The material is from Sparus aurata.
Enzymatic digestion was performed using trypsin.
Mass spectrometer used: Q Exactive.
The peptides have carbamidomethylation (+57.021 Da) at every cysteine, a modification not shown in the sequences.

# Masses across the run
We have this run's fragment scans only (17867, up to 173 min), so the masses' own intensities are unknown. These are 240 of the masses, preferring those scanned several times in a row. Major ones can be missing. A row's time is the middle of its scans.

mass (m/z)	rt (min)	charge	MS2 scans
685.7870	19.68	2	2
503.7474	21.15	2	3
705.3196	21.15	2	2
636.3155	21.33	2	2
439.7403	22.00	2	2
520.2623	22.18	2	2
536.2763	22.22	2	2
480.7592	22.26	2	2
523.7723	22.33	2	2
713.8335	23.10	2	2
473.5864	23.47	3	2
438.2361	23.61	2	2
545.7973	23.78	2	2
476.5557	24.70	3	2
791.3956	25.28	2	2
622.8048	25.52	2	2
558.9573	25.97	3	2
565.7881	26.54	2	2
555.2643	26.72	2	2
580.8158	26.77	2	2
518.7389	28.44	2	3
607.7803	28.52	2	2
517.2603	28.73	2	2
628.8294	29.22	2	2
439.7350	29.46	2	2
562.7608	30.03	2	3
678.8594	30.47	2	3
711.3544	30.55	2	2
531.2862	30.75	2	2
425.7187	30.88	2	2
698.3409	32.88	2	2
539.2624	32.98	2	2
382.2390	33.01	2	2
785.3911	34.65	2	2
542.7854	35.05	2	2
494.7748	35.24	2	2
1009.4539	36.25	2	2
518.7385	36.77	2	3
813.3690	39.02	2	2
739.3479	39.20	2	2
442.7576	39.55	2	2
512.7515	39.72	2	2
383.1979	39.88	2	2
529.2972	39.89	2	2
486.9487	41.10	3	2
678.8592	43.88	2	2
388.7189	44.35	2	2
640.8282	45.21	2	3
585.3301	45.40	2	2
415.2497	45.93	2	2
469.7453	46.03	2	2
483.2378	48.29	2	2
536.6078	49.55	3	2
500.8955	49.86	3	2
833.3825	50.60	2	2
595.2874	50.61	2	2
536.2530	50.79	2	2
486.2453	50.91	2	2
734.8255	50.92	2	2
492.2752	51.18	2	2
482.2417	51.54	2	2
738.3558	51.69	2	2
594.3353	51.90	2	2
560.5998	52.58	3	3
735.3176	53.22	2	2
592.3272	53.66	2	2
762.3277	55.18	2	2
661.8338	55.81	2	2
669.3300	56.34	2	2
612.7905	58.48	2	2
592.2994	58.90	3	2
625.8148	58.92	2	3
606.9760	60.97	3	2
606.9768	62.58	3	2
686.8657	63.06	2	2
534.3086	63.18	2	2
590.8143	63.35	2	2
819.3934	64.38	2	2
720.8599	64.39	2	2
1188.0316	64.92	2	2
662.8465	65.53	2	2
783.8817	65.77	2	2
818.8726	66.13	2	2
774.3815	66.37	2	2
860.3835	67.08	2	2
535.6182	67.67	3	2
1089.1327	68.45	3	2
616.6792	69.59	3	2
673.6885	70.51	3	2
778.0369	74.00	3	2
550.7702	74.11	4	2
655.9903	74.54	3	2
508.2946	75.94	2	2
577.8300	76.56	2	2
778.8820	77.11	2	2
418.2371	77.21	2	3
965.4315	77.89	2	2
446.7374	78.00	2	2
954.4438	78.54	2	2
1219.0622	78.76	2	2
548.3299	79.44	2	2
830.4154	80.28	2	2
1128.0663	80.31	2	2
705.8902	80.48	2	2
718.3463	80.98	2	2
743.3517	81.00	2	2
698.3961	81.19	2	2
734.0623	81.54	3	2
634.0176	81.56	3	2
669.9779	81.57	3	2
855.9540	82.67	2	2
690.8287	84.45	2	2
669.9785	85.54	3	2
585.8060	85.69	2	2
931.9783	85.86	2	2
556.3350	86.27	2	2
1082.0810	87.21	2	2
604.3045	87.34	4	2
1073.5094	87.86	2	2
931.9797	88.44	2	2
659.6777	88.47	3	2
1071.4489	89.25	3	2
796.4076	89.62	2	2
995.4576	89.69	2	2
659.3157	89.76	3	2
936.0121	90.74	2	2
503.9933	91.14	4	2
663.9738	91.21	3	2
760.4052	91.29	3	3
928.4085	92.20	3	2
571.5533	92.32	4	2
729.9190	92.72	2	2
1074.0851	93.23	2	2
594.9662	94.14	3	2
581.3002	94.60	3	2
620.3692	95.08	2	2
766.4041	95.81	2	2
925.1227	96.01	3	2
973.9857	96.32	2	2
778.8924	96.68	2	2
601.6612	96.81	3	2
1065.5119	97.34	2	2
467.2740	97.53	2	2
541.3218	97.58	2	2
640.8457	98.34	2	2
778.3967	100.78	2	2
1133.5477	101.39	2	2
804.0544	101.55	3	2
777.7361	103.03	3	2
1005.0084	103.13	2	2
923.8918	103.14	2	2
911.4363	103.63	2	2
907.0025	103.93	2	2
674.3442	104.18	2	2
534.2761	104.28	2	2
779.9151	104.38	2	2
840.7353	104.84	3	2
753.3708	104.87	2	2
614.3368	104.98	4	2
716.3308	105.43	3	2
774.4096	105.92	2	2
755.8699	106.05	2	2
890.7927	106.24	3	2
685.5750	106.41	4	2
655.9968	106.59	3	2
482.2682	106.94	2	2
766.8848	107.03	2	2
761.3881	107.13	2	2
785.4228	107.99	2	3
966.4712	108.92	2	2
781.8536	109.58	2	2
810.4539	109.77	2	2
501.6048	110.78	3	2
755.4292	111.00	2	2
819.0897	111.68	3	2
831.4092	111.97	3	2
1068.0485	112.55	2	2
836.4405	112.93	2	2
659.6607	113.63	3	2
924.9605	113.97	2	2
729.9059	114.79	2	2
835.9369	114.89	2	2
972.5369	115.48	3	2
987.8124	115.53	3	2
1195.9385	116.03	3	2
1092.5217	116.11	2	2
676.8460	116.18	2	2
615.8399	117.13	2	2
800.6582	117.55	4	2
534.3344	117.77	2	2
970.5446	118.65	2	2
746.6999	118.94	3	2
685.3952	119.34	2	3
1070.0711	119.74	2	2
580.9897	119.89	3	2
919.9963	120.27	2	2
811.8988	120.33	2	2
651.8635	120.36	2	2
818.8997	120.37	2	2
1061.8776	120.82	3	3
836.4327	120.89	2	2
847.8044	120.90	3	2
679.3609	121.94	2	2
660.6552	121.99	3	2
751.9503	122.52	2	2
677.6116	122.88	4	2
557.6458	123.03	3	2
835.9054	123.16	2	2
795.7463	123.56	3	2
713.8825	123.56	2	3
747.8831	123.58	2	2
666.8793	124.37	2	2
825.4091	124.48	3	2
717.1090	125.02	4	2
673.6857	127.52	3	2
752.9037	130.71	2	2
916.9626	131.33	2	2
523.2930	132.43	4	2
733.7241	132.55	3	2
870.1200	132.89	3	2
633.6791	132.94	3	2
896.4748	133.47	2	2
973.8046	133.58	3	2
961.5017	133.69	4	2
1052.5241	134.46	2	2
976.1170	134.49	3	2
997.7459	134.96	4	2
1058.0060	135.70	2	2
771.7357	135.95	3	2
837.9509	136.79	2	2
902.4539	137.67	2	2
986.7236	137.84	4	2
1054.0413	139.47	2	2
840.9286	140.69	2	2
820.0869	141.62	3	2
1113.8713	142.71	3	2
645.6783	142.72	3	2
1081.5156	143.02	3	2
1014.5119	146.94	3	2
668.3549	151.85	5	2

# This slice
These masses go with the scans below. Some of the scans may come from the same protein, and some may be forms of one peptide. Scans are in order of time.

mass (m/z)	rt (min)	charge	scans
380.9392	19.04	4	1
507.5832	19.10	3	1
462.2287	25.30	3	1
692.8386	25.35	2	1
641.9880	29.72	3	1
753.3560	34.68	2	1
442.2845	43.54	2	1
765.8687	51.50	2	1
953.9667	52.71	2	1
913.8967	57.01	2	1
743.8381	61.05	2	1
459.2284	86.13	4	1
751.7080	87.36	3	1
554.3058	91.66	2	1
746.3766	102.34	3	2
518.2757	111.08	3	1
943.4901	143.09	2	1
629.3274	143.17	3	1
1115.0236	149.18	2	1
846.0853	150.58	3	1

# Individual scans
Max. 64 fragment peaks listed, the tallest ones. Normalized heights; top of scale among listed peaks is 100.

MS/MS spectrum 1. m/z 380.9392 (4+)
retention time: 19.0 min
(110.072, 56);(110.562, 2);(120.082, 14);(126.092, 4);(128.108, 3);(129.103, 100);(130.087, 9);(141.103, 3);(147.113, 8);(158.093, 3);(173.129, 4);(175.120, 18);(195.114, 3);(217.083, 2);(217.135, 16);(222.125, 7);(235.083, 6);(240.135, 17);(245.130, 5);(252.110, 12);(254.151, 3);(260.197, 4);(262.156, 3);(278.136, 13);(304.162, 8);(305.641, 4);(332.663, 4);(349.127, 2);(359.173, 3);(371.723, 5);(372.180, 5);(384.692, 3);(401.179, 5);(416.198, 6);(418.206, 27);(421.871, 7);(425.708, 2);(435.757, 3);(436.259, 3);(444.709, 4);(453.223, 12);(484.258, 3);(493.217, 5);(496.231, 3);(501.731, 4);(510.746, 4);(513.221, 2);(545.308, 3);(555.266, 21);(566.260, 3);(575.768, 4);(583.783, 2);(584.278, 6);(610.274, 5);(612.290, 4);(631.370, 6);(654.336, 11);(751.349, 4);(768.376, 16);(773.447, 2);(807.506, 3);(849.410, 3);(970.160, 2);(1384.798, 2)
Interpreted peaks: 175.12 -> y1 +R, 304.16 -> y2 +E, 418.21 -> y3 +N, 555.27 -> y4 +H, 278.14 -> y4++, 654.34 -> y5 +V, 768.38 -> y6 +N, 384.69 -> y6++, 453.22 -> y7++ +H, 583.78 -> y9++ +FN, 421.87 -> y10+++ +P, 158.09 -> y1-NH3, 401.18 -> y3-NH3, 751.35 -> y6-NH3, 444.71 -> y7-NH3++, 501.73 -> y8-NH3++, 240.14 -> b2-H2O, 484.26 -> b4-H2O, 849.41 -> b7-H2O, 217.14 -> internal-PF-CO, 245.13 -> internal-PF, 252.11 -> internal-NH, 359.17 -> internal-PFN, 496.23 -> internal-PFNH, 513.22 -> internal-FNHN, 610.27 -> internal-PFNHN, 110.07 -> immonium H, 120.08 -> immonium F
Putative peptide: EKPFNHNVHNER
Confidence: 99%
Source protein: Elastase-1-like (LOC115570425, A0A671XNM8)

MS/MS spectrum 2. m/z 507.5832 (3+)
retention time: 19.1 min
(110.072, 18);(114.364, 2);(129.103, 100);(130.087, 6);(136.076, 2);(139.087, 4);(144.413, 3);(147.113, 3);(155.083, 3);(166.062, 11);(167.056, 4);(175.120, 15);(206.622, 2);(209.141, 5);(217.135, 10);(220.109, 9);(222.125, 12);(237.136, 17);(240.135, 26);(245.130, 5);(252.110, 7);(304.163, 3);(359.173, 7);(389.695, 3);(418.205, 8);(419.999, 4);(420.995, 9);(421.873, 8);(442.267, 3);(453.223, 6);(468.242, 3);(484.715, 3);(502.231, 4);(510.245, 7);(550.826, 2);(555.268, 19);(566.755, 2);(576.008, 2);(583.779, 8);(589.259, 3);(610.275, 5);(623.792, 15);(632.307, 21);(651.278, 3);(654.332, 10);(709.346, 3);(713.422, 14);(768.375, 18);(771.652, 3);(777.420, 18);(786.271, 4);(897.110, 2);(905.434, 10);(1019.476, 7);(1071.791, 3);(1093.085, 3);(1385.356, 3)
The same neutral mass as scan 1, in a different charge state and at about the same time. The peaks in common include scan 1's y2, y3, y4, y5, y6, y7++, y9++ and y10+++.
Interpreted peaks: 175.12 -> y1 +R, 304.16 -> y2 +E, 418.21 -> y3 +N, 555.27 -> y4 +H, 654.33 -> y5 +V, 768.38 -> y6 +N, 905.43 -> y7 +H, 453.22 -> y7++, 1019.48 -> y8 +N, 510.25 -> y8++, 583.78 -> y9++ +F, 632.31 -> y10++ +P, 421.87 -> y10+++, 623.79 -> y10-NH3++, 240.14 -> b2-H2O, 359.17 -> internal-PFN, 610.28 -> internal-PFNHN, 709.35 -> internal-PFNHNV, 110.07 -> immonium H
Putative peptide: EKPFNHNVHNER
Confidence: 99%
Source protein: Elastase-1-like (LOC115570425, A0A671XNM8)

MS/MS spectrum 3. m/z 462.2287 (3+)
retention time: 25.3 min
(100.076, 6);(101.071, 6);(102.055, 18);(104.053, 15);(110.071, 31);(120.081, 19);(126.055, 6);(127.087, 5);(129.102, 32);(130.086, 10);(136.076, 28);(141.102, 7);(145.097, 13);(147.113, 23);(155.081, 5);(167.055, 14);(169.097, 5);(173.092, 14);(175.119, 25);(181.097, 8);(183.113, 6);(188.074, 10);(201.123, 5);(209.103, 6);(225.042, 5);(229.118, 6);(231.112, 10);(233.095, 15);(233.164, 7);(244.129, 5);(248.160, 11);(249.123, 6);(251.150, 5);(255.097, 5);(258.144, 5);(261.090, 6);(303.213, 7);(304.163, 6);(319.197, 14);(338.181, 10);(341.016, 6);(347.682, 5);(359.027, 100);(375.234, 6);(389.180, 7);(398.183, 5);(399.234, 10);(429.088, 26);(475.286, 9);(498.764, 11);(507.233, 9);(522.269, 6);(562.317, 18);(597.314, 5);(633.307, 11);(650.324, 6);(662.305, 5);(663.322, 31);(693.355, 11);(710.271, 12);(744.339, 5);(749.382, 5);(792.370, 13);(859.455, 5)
Interpreted peaks: 147.11 -> y1 +K, 248.16 -> y2 +T, 319.20 -> y3 +A, 475.29 -> y5 +GV, 562.32 -> y6 +S, 710.27 -> b7, 130.09 -> y1-NH3, 201.12 -> y4-NH3++, 129.10 -> a2, 244.13 -> a3, 258.14 -> internal-GLS, 102.06 -> immonium E, 110.07 -> immonium H
Putative peptide: VGDHEDGLSGVATK
Confidence: 90%
Source protein: Starch-binding domain-containing protein 1 (stbd1, A0A671W389)

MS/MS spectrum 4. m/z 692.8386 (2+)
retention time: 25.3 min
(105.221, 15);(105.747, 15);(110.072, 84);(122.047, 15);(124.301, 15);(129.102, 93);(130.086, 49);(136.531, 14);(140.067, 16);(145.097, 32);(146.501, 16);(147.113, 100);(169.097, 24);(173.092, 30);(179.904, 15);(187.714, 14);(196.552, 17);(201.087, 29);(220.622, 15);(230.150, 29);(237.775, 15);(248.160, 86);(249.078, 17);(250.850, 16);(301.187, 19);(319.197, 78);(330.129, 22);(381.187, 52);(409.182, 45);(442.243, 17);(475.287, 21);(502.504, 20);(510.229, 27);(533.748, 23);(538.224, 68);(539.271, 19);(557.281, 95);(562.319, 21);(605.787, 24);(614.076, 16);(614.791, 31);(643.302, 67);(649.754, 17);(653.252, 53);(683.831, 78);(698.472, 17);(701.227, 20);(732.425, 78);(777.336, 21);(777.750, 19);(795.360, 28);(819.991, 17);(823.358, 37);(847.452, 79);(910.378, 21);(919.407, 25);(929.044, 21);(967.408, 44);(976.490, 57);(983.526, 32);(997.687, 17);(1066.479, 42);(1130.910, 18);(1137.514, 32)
Same neutral mass as scan 3, at another charge and at about the same time. Shared peaks include scan 3's y1, y2, y3, y5 and y6.
Interpreted peaks: 147.11 -> y1 +K, 248.16 -> y2 +T, 319.20 -> y3 +A, 475.29 -> y5 +GV, 562.32 -> y6 +S, 732.43 -> y8 +GL, 847.45 -> y9 +D, 976.49 -> y10 +E, 557.28 -> y11++ +H, 614.79 -> y12++ +D, 643.30 -> y13++ +G, 409.18 -> b4, 538.22 -> b5 +E, 653.25 -> b6 +D, 823.36 -> b8 +GL, 910.38 -> b9 +S, 967.41 -> b10 +G, 1066.48 -> b11 +V, 533.75 -> b11++, 1137.51 -> b12 +A, 130.09 -> y1-NH3, 230.15 -> y2-H2O, 301.19 -> y3-H2O, 605.79 -> y12-H2O++, 129.10 -> a2, 381.19 -> a4, 510.23 -> a5, 795.36 -> a8, 683.83 -> parent-H2O++, 145.10 -> internal-AT-CO, 173.09 -> internal-AT, 110.07 -> immonium H
Putative peptide: VGDHEDGLSGVATK
Confidence: 99%
Source protein: Starch-binding domain-containing protein 1 (stbd1, A0A671W389)

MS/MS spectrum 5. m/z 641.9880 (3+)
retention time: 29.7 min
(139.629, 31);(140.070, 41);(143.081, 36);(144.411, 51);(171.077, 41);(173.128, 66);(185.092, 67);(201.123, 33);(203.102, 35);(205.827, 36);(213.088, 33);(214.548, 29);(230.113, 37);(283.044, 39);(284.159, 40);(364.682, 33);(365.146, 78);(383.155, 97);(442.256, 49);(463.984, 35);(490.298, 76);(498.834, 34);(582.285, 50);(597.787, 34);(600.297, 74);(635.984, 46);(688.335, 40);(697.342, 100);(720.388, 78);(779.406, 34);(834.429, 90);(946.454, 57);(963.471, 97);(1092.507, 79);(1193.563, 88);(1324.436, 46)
Interpreted peaks: 490.30 -> y4, 720.39 -> y6 +TE, 834.43 -> y7 +N, 963.47 -> y8 +E, 1092.51 -> y9 +E, 1193.56 -> y10 +T, 697.34 -> y12++ +SL, 230.11 -> b2 +QT, 946.45 -> y8-NH3, 688.34 -> y12-H2O++, 213.09 -> b2-NH3, 600.30 -> b6-H2O, 635.98 -> parent-H2O+++, 173.13 -> internal-LS-CO, 201.12 -> internal-LS
Putative peptide: QTSTLSLTEENTETNKK
Confidence: 99%
Source protein: Starch-binding domain-containing protein 1 (stbd1, A0A671W389)

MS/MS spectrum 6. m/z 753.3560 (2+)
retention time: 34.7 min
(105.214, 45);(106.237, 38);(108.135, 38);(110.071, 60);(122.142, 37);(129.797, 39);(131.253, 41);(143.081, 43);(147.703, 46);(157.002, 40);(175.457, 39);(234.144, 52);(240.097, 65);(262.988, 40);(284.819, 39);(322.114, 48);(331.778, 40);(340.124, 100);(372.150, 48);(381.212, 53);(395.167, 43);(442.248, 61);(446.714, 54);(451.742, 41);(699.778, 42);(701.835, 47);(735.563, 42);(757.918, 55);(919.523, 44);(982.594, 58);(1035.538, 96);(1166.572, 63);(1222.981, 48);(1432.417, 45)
Interpreted peaks: 1035.54 -> y10, 1166.57 -> y11 +M, 340.12 -> b3 +SDH, 322.11 -> b3-H2O, 110.07 -> immonium H
Putative peptide: SDHMTSNSTSLLGR
Confidence: 60%
Source protein: Vesicle-associated membrane protein-associated protein A (VAPA, A0A671VT40), if the peptide is right

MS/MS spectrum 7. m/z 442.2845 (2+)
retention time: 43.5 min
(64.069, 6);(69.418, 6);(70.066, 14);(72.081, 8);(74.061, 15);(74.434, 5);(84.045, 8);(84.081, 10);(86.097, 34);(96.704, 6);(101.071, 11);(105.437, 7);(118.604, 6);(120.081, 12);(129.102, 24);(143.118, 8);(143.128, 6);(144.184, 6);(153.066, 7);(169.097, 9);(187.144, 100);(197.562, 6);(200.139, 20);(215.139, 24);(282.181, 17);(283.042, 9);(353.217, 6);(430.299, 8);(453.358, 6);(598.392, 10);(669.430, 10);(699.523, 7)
Interpreted peaks: 430.30 -> y4, 598.39 -> y6 +PA, 669.43 -> y7 +A, 215.14 -> b2 +TI, 129.10 -> y1-H2O, 200.14 -> y2-H2O, 74.06 -> a1, 187.14 -> a2, 169.10 -> internal-AP, 282.18 -> internal-IAP, 353.22 -> internal-IAPA, 70.07 -> immonium P, 72.08 -> immonium V, 84.08 -> immonium K-NH3, 86.10 -> immonium L/I
Putative peptide: TIAPALVAK
Confidence: 90%
Source protein: phosphopyruvate hydratase (ENO1, A0A671TRG5)

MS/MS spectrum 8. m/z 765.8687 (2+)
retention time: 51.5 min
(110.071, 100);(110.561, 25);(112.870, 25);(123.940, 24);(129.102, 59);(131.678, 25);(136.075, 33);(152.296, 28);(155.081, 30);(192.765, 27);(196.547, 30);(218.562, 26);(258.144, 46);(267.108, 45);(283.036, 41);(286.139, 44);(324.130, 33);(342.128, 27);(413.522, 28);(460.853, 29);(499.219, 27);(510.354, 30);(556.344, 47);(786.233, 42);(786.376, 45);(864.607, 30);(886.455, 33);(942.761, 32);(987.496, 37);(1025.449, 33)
Interpreted peaks: 556.34 -> y5, 886.46 -> y8 +SNE, 987.50 -> y9 +T, 286.14 -> b3 +[Acetyl]-SGV, 129.10 -> y1-H2O, 258.14 -> a3
Putative peptide: [Acetyl]-SGVEETSNEPVNVK
Confidence: 90%
Source protein: Protein farnesyltransferase/geranylgeranyltransferase type-1 subunit alpha (FNTA, A0A671YB80)

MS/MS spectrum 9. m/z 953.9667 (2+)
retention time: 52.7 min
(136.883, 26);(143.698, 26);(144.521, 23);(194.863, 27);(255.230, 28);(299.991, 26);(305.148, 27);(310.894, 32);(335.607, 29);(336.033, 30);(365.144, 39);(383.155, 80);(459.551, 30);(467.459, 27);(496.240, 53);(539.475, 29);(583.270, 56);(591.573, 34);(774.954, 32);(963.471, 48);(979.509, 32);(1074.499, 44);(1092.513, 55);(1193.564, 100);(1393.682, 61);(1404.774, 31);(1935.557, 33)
Relative to scan 5, this peptide measures about 17.02 Da lighter. The peaks in common include that scan's y8, y9 and y10.
Interpreted peaks: 963.47 -> y8, 1092.51 -> y9 +E, 1193.56 -> y10 +T, 1393.68 -> y12 +SL, 1074.50 -> y9-H2O, 383.16 -> b4-H2O, 496.24 -> b5-H2O, 583.27 -> b6-H2O
Putative peptide: [Gln->pyro-Glu]-QTSTLSLTEENTETNKK
Confidence: 90%
Source protein: Starch-binding domain-containing protein 1 (stbd1, A0A671W389)

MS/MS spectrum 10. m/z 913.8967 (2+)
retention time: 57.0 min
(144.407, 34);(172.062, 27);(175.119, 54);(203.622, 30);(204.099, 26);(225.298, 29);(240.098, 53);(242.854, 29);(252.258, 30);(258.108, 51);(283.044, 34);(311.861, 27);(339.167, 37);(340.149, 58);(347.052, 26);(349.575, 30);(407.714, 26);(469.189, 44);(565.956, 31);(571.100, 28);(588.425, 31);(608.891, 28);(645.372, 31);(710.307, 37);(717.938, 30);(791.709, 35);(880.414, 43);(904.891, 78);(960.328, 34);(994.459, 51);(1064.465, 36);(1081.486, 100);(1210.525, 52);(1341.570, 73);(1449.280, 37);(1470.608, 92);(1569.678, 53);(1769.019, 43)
Interpreted peaks: 175.12 -> y1 +R, 710.31 -> y5, 880.41 -> y7 +GL, 994.46 -> y8 +N, 1081.49 -> y9 +S, 1210.53 -> y10 +E, 1341.57 -> y11 +M, 1470.61 -> y12 +E, 1569.68 -> y13 +V, 258.11 -> b2 +QE, 1064.47 -> y9-NH3, 240.10 -> b2-H2O, 339.17 -> b3-H2O, 340.15 -> b3-NH3, 469.19 -> b4-NH3, 904.89 -> parent-H2O++
Putative peptide: QEVEMESNGLYQEDR
Confidence: 99%
Source protein: Starch-binding domain-containing protein 1 (stbd1, A0A671W389)

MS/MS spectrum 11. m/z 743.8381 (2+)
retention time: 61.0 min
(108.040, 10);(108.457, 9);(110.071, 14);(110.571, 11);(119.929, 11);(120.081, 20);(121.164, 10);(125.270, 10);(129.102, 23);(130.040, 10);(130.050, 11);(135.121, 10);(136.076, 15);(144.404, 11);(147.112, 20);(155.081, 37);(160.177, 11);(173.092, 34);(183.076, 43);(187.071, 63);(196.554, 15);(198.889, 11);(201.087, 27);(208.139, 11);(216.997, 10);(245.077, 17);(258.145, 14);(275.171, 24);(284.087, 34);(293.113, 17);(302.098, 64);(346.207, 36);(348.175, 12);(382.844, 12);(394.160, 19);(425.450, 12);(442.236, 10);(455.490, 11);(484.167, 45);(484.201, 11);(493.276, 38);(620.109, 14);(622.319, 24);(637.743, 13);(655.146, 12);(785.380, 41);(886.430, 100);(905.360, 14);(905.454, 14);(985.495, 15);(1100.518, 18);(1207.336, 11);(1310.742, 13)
Interpreted peaks: 147.11 -> y1 +K, 275.17 -> y2 +Q, 346.21 -> y3 +A, 493.28 -> y4 +F, 622.32 -> y5 +E, 785.38 -> y6 +Y, 886.43 -> y7 +T, 985.50 -> y8 +V, 1100.52 -> y9 +D, 201.09 -> b2 +EA, 129.10 -> y1-H2O, 258.15 -> y2-NH3, 183.08 -> b2-H2O, 484.17 -> b5-H2O, 173.09 -> a2, 187.07 -> internal-GE, 245.08 -> internal-ED, 284.09 -> internal-GED-H2O, 293.11 -> internal-YE, 302.10 -> internal-GED, 394.16 -> internal-TYE, 120.08 -> immonium F, 136.08 -> immonium Y
Putative peptide: EAGEDVTYEFAQK
Confidence: 99%
Source protein: N-acyl-aliphatic-L-amino acid amidohydrolase (ACY1, A0A671YCV1)

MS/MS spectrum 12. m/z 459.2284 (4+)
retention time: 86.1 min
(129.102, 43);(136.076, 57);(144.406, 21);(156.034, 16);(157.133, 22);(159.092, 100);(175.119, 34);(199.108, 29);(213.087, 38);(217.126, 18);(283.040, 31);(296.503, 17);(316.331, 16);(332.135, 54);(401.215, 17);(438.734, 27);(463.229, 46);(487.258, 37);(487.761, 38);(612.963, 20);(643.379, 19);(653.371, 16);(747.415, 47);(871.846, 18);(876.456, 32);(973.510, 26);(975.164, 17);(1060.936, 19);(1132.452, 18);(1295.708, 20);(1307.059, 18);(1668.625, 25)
Interpreted peaks: 175.12 -> y1 +R, 401.22 -> y3 +PE, 747.42 -> y6 +AFK, 876.46 -> y7 +E, 438.73 -> y7++, 973.51 -> y8 +P, 487.26 -> y8++, 463.23 -> b4, 332.14 -> b3-H2O, 213.09 -> internal-PD, 159.09 -> immonium W, 487.76 -> y8++ iso1
Putative peptide: HPDLWPDPEAFKPER
Confidence: 90%
Source protein: Cytochrome P450 3A (LOC115579252, A0A671TVE8)

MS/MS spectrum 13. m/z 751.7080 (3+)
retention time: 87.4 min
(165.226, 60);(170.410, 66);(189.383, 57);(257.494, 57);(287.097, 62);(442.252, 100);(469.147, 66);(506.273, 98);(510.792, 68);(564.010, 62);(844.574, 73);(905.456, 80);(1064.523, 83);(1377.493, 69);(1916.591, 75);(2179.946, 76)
Interpreted peaks: 506.27 -> y4, 905.46 -> y8, 1064.52 -> b10, 287.10 -> internal-GND
Putative peptide: ITVHPGWTGDLGNGNDIAIM[Oxidation]R
Confidence: 60%
Source protein: Elastase-1-like (LOC115570425, A0A671XNM8), if the peptide is right

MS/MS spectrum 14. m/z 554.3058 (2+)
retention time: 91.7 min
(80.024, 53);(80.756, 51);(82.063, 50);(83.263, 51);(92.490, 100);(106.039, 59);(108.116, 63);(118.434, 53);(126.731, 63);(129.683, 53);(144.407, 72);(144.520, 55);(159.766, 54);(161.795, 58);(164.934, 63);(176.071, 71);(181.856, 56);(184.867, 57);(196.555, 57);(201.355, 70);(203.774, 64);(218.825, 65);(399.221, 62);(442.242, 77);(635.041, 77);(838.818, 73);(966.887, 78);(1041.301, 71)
Interpreted peaks: 399.22 -> b4
Putative peptide: VVEATAYGLGK
Confidence: 60%
Source protein: receptor protein-tyrosine kinase (LOC115594267, A0A671TMX1), if the peptide is right

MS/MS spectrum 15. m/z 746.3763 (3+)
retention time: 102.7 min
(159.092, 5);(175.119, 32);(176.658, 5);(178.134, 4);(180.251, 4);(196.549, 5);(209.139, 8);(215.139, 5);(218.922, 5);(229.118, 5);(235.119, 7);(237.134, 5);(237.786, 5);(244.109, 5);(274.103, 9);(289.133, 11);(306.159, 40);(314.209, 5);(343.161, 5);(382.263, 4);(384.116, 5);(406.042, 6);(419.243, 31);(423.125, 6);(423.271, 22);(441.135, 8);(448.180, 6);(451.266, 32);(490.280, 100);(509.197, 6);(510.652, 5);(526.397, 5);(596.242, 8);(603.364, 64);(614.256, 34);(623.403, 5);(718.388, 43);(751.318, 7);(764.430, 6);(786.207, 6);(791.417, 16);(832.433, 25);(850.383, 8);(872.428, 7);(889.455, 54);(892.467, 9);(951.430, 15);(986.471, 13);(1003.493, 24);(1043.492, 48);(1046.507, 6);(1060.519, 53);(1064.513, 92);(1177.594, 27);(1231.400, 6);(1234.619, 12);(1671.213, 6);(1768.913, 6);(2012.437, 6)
Interpreted peaks: 175.12 -> y1 +R, 306.16 -> y2 +M, 419.24 -> y3 +I, 490.28 -> y4 +A, 603.36 -> y5 +I, 718.39 -> y6 +D, 832.43 -> y7 +N, 889.46 -> y8 +G, 1003.49 -> y9 +N, 1060.52 -> y10 +G, 215.14 -> b2 +IT, 314.21 -> b3 +V, 451.27 -> b4 +H, 791.42 -> b7 +PGW, 892.47 -> b8 +T, 1064.51 -> b10 +GD, 1177.59 -> b11 +L, 1234.62 -> b12 +G, 289.13 -> y2-NH3, 872.43 -> y8-NH3, 986.47 -> y9-NH3, 1043.49 -> y10-NH3, 1046.51 -> b10-H2O, 423.27 -> a4, 209.14 -> internal-VH-CO, 229.12 -> internal-DL, 235.12 -> internal-HP, 237.13 -> internal-VH, 244.11 -> internal-GW, 274.10 -> internal-TGD, 343.16 -> internal-NDI, 614.26 -> internal-PGWTGD, 159.09 -> immonium W
Putative peptide: ITVHPGWTGDLGNGNDIAIMR
Confidence: 99%
Source protein: Elastase-1-like (LOC115570425, A0A671XNM8)

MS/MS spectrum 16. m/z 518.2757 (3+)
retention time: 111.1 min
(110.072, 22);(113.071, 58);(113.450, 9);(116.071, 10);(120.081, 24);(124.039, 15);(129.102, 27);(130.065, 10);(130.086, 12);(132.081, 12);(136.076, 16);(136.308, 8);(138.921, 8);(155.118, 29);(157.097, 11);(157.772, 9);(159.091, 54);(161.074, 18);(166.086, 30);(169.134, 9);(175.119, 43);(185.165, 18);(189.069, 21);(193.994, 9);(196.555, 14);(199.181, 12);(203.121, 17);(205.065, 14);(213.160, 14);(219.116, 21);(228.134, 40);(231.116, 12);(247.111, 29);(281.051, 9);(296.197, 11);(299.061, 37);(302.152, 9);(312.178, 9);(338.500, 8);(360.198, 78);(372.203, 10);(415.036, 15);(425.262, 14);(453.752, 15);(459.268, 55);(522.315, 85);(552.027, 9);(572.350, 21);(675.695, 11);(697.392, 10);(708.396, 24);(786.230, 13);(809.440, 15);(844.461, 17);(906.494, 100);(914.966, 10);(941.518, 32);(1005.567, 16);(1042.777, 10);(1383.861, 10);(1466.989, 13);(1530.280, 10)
Interpreted peaks: 175.12 -> y1 +R, 312.18 -> y2 +H, 425.26 -> y3 +L, 522.32 -> y4 +P, 708.40 -> y5 +W, 809.44 -> y6 +T, 906.49 -> y7 +P, 453.75 -> y7++, 1005.57 -> y8 +V, 189.07 -> b2 +GM, 302.15 -> b3 +I, 161.07 -> a2, 110.07 -> immonium H, 159.09 -> immonium W
Putative peptide: GMIVM[Oxidation]VPTWPLHR
Confidence: 95%
Source protein: Cytochrome P450 3A (LOC115579252, A0A671TVE8)
Another precursor seems to contribute: GVINILPGSGALVGQR [z=3] - 157.10 -> b2, 360.20 -> y3, 459.27 -> y4, 572.35 -> y5, 844.46 -> y9, 941.52 -> y10

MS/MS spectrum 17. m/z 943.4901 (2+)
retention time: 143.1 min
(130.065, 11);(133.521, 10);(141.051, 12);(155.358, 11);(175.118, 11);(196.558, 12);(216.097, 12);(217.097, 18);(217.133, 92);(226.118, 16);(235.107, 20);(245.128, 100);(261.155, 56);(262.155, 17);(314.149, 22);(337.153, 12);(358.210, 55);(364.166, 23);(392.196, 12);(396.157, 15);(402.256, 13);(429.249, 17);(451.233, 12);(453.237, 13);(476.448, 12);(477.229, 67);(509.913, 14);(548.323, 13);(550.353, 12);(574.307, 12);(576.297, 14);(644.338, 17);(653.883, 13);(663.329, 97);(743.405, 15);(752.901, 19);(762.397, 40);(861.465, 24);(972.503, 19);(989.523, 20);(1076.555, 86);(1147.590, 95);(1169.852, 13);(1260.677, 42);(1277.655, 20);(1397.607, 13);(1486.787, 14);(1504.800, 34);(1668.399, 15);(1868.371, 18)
Interpreted peaks: 261.16 -> y2 +NK, 477.23 -> y4 +SE, 576.30 -> y5 +V, 663.33 -> y6 +S, 762.40 -> y7 +V, 861.47 -> y8 +V, 989.52 -> y9 +Q, 1076.56 -> y10 +S, 1147.59 -> y11 +A, 1260.68 -> y12 +L, 1504.80 -> y14 +PF, 752.90 -> y14++, 235.11 -> b2 +FS, 972.50 -> y9-NH3, 1486.79 -> y14-H2O, 217.10 -> b2-H2O, 364.17 -> b3-H2O, 216.10 -> internal-SQ, 217.13 -> internal-FP-CO, 245.13 -> internal-FP, 358.21 -> internal-PFL, 392.20 -> internal-FPF, 429.25 -> internal-PFLA, 644.34 -> internal-PFLASQ
Putative peptide: FSFPFLASQVVSVSENK
Confidence: 99%
Source protein: a variant or close relative of Flavin-containing monooxygenase (LOC115592073, A0A671V0K1)

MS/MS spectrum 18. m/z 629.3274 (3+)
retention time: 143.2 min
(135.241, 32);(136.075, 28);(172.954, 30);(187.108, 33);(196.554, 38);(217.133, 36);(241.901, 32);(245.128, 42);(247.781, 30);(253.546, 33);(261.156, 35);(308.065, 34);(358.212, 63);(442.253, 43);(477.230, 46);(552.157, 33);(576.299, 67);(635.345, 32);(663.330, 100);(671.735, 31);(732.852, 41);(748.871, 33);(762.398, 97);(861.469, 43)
The same neutral mass as scan 17, in a different charge state and at about the same time. Recurring here: scan 17's y2, y4, y5, y6, y7 and y8.
Interpreted peaks: 261.16 -> y2 +NK, 477.23 -> y4 +SE, 576.30 -> y5 +V, 663.33 -> y6 +S, 762.40 -> y7 +V, 861.47 -> y8 +V, 358.21 -> internal-PFL
Putative peptide: FSFPFLASQVVSVSENK
Confidence: 90%
Source protein: a variant or close relative of Flavin-containing monooxygenase (LOC115592073, A0A671V0K1)

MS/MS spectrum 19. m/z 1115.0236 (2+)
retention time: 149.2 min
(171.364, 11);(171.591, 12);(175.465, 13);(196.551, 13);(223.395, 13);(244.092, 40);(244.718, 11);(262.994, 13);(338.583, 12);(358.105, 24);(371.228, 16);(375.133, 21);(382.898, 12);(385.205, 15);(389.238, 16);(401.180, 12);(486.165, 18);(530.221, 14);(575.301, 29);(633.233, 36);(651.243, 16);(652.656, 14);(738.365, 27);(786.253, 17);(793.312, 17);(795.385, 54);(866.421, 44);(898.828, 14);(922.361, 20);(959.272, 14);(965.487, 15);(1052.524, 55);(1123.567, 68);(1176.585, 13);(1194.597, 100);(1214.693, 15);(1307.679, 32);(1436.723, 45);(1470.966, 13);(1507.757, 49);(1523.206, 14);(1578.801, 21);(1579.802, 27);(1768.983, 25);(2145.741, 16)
Interpreted peaks: 389.24 -> y3 +ELK, 575.30 -> y5 +AD, 738.37 -> y6 +Y, 795.39 -> y7 +G, 866.42 -> y8 +A, 965.49 -> y9 +V, 1052.52 -> y10 +S, 1123.57 -> y11 +A, 1194.60 -> y12 +A, 1307.68 -> y13 +I, 1436.72 -> y14 +E, 1507.76 -> y15 +A, 1578.80 -> y16 +A, 651.24 -> b5, 793.31 -> b7 +AA, 922.36 -> b8 +E, 371.23 -> y3-H2O, 1176.59 -> y12-H2O, 358.11 -> b3-H2O, 486.17 -> b4-H2O, 633.23 -> b5-H2O, 244.09 -> internal-DQ, 375.13 -> internal-MDQ, 385.21 -> internal-AAEI, 1579.80 -> y16 iso1
Putative peptide: EMDQFAAEIAASVAGYADELK
Confidence: 99%
Source protein: Starch-binding domain-containing protein 1 (stbd1, A0A671W389)

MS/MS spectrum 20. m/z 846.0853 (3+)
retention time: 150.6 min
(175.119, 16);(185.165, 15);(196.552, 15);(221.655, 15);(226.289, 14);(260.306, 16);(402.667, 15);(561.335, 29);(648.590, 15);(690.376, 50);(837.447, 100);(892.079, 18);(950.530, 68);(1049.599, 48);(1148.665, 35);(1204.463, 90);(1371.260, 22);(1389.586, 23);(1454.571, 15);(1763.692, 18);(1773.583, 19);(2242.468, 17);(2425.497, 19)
Interpreted peaks: 175.12 -> y1 +R, 561.34 -> y5, 690.38 -> y6 +E, 837.45 -> y7 +F, 950.53 -> y8 +L, 1049.60 -> y9 +V, 1148.67 -> y10 +V, 1204.46 -> b12
Putative peptide: VGDDAEDQTASDLAVVLFETATLR
Confidence: 90%
Source protein: Endoplasmin (HSP90B1, A0A671XH81)

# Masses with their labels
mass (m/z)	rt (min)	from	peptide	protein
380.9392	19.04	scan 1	EKPFNHNVHNER	Elastase-1-like (A0A671XNM8)
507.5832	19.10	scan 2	EKPFNHNVHNER	Elastase-1-like (A0A671XNM8)
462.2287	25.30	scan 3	VGDHEDGLSGVATK	stbd1
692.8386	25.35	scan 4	VGDHEDGLSGVATK	stbd1
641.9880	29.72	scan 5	QTSTLSLTEENTETNKK	stbd1
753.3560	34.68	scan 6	SDHMTSNSTSLLGR (uncertain)	VAPA, if the peptide is right
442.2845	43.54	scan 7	TIAPALVAK	ENO1
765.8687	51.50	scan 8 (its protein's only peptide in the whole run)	[Acetyl]-SGVEETSNEPVNVK	FNTA (rests on one peptide)
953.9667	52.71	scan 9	[Gln->pyro-Glu]-QTSTLSLTEENTETNKK	stbd1
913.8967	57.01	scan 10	QEVEMESNGLYQEDR	stbd1
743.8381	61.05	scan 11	EAGEDVTYEFAQK	ACY1
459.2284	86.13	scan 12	HPDLWPDPEAFKPER	Cytochrome P450 3A (A0A671TVE8)
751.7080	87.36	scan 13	ITVHPGWTGDLGNGNDIAIM[Oxidation]R (uncertain)	Elastase-1-like (A0A671XNM8), if the peptide is right
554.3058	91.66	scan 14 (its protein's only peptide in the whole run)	VVEATAYGLGK (uncertain)	receptor protein-tyrosine kinase (A0A671TMX1), if the peptide is right (rests on one peptide)
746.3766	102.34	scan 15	ITVHPGWTGDLGNGNDIAIMR	Elastase-1-like (A0A671XNM8)
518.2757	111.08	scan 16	GMIVM[Oxidation]VPTWPLHR	Cytochrome P450 3A (A0A671TVE8)
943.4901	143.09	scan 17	FSFPFLASQVVSVSENK	a variant or close relative of Flavin-containing monooxygenase (A0A671V0K1)
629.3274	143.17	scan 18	FSFPFLASQVVSVSENK	a variant or close relative of Flavin-containing monooxygenase (A0A671V0K1)
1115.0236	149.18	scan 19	EMDQFAAEIAASVAGYADELK	stbd1
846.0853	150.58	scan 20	VGDDAEDQTASDLAVVLFETATLR	HSP90B1

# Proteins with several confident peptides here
- Scans 1, 2 and 15: 2 peptides of Elastase-1-like (LOC115570425, A0A671XNM8). These scans cover residues 28-39 and 120-140 of its 279 residues. Scan 13 may belong here too.
- Scans 3, 4, 5, 9, 10 and 19: 4 peptides of Starch-binding domain-containing protein 1 (stbd1, A0A671W389). These scans cover residues 423-437, 466-479, 958-978 and 1093-1109 of its 1215 residues.
- Scans 12 and 16: 2 peptides of Cytochrome P450 3A (LOC115579252, A0A671TVE8). These scans cover residues 394-421 of its 512 residues.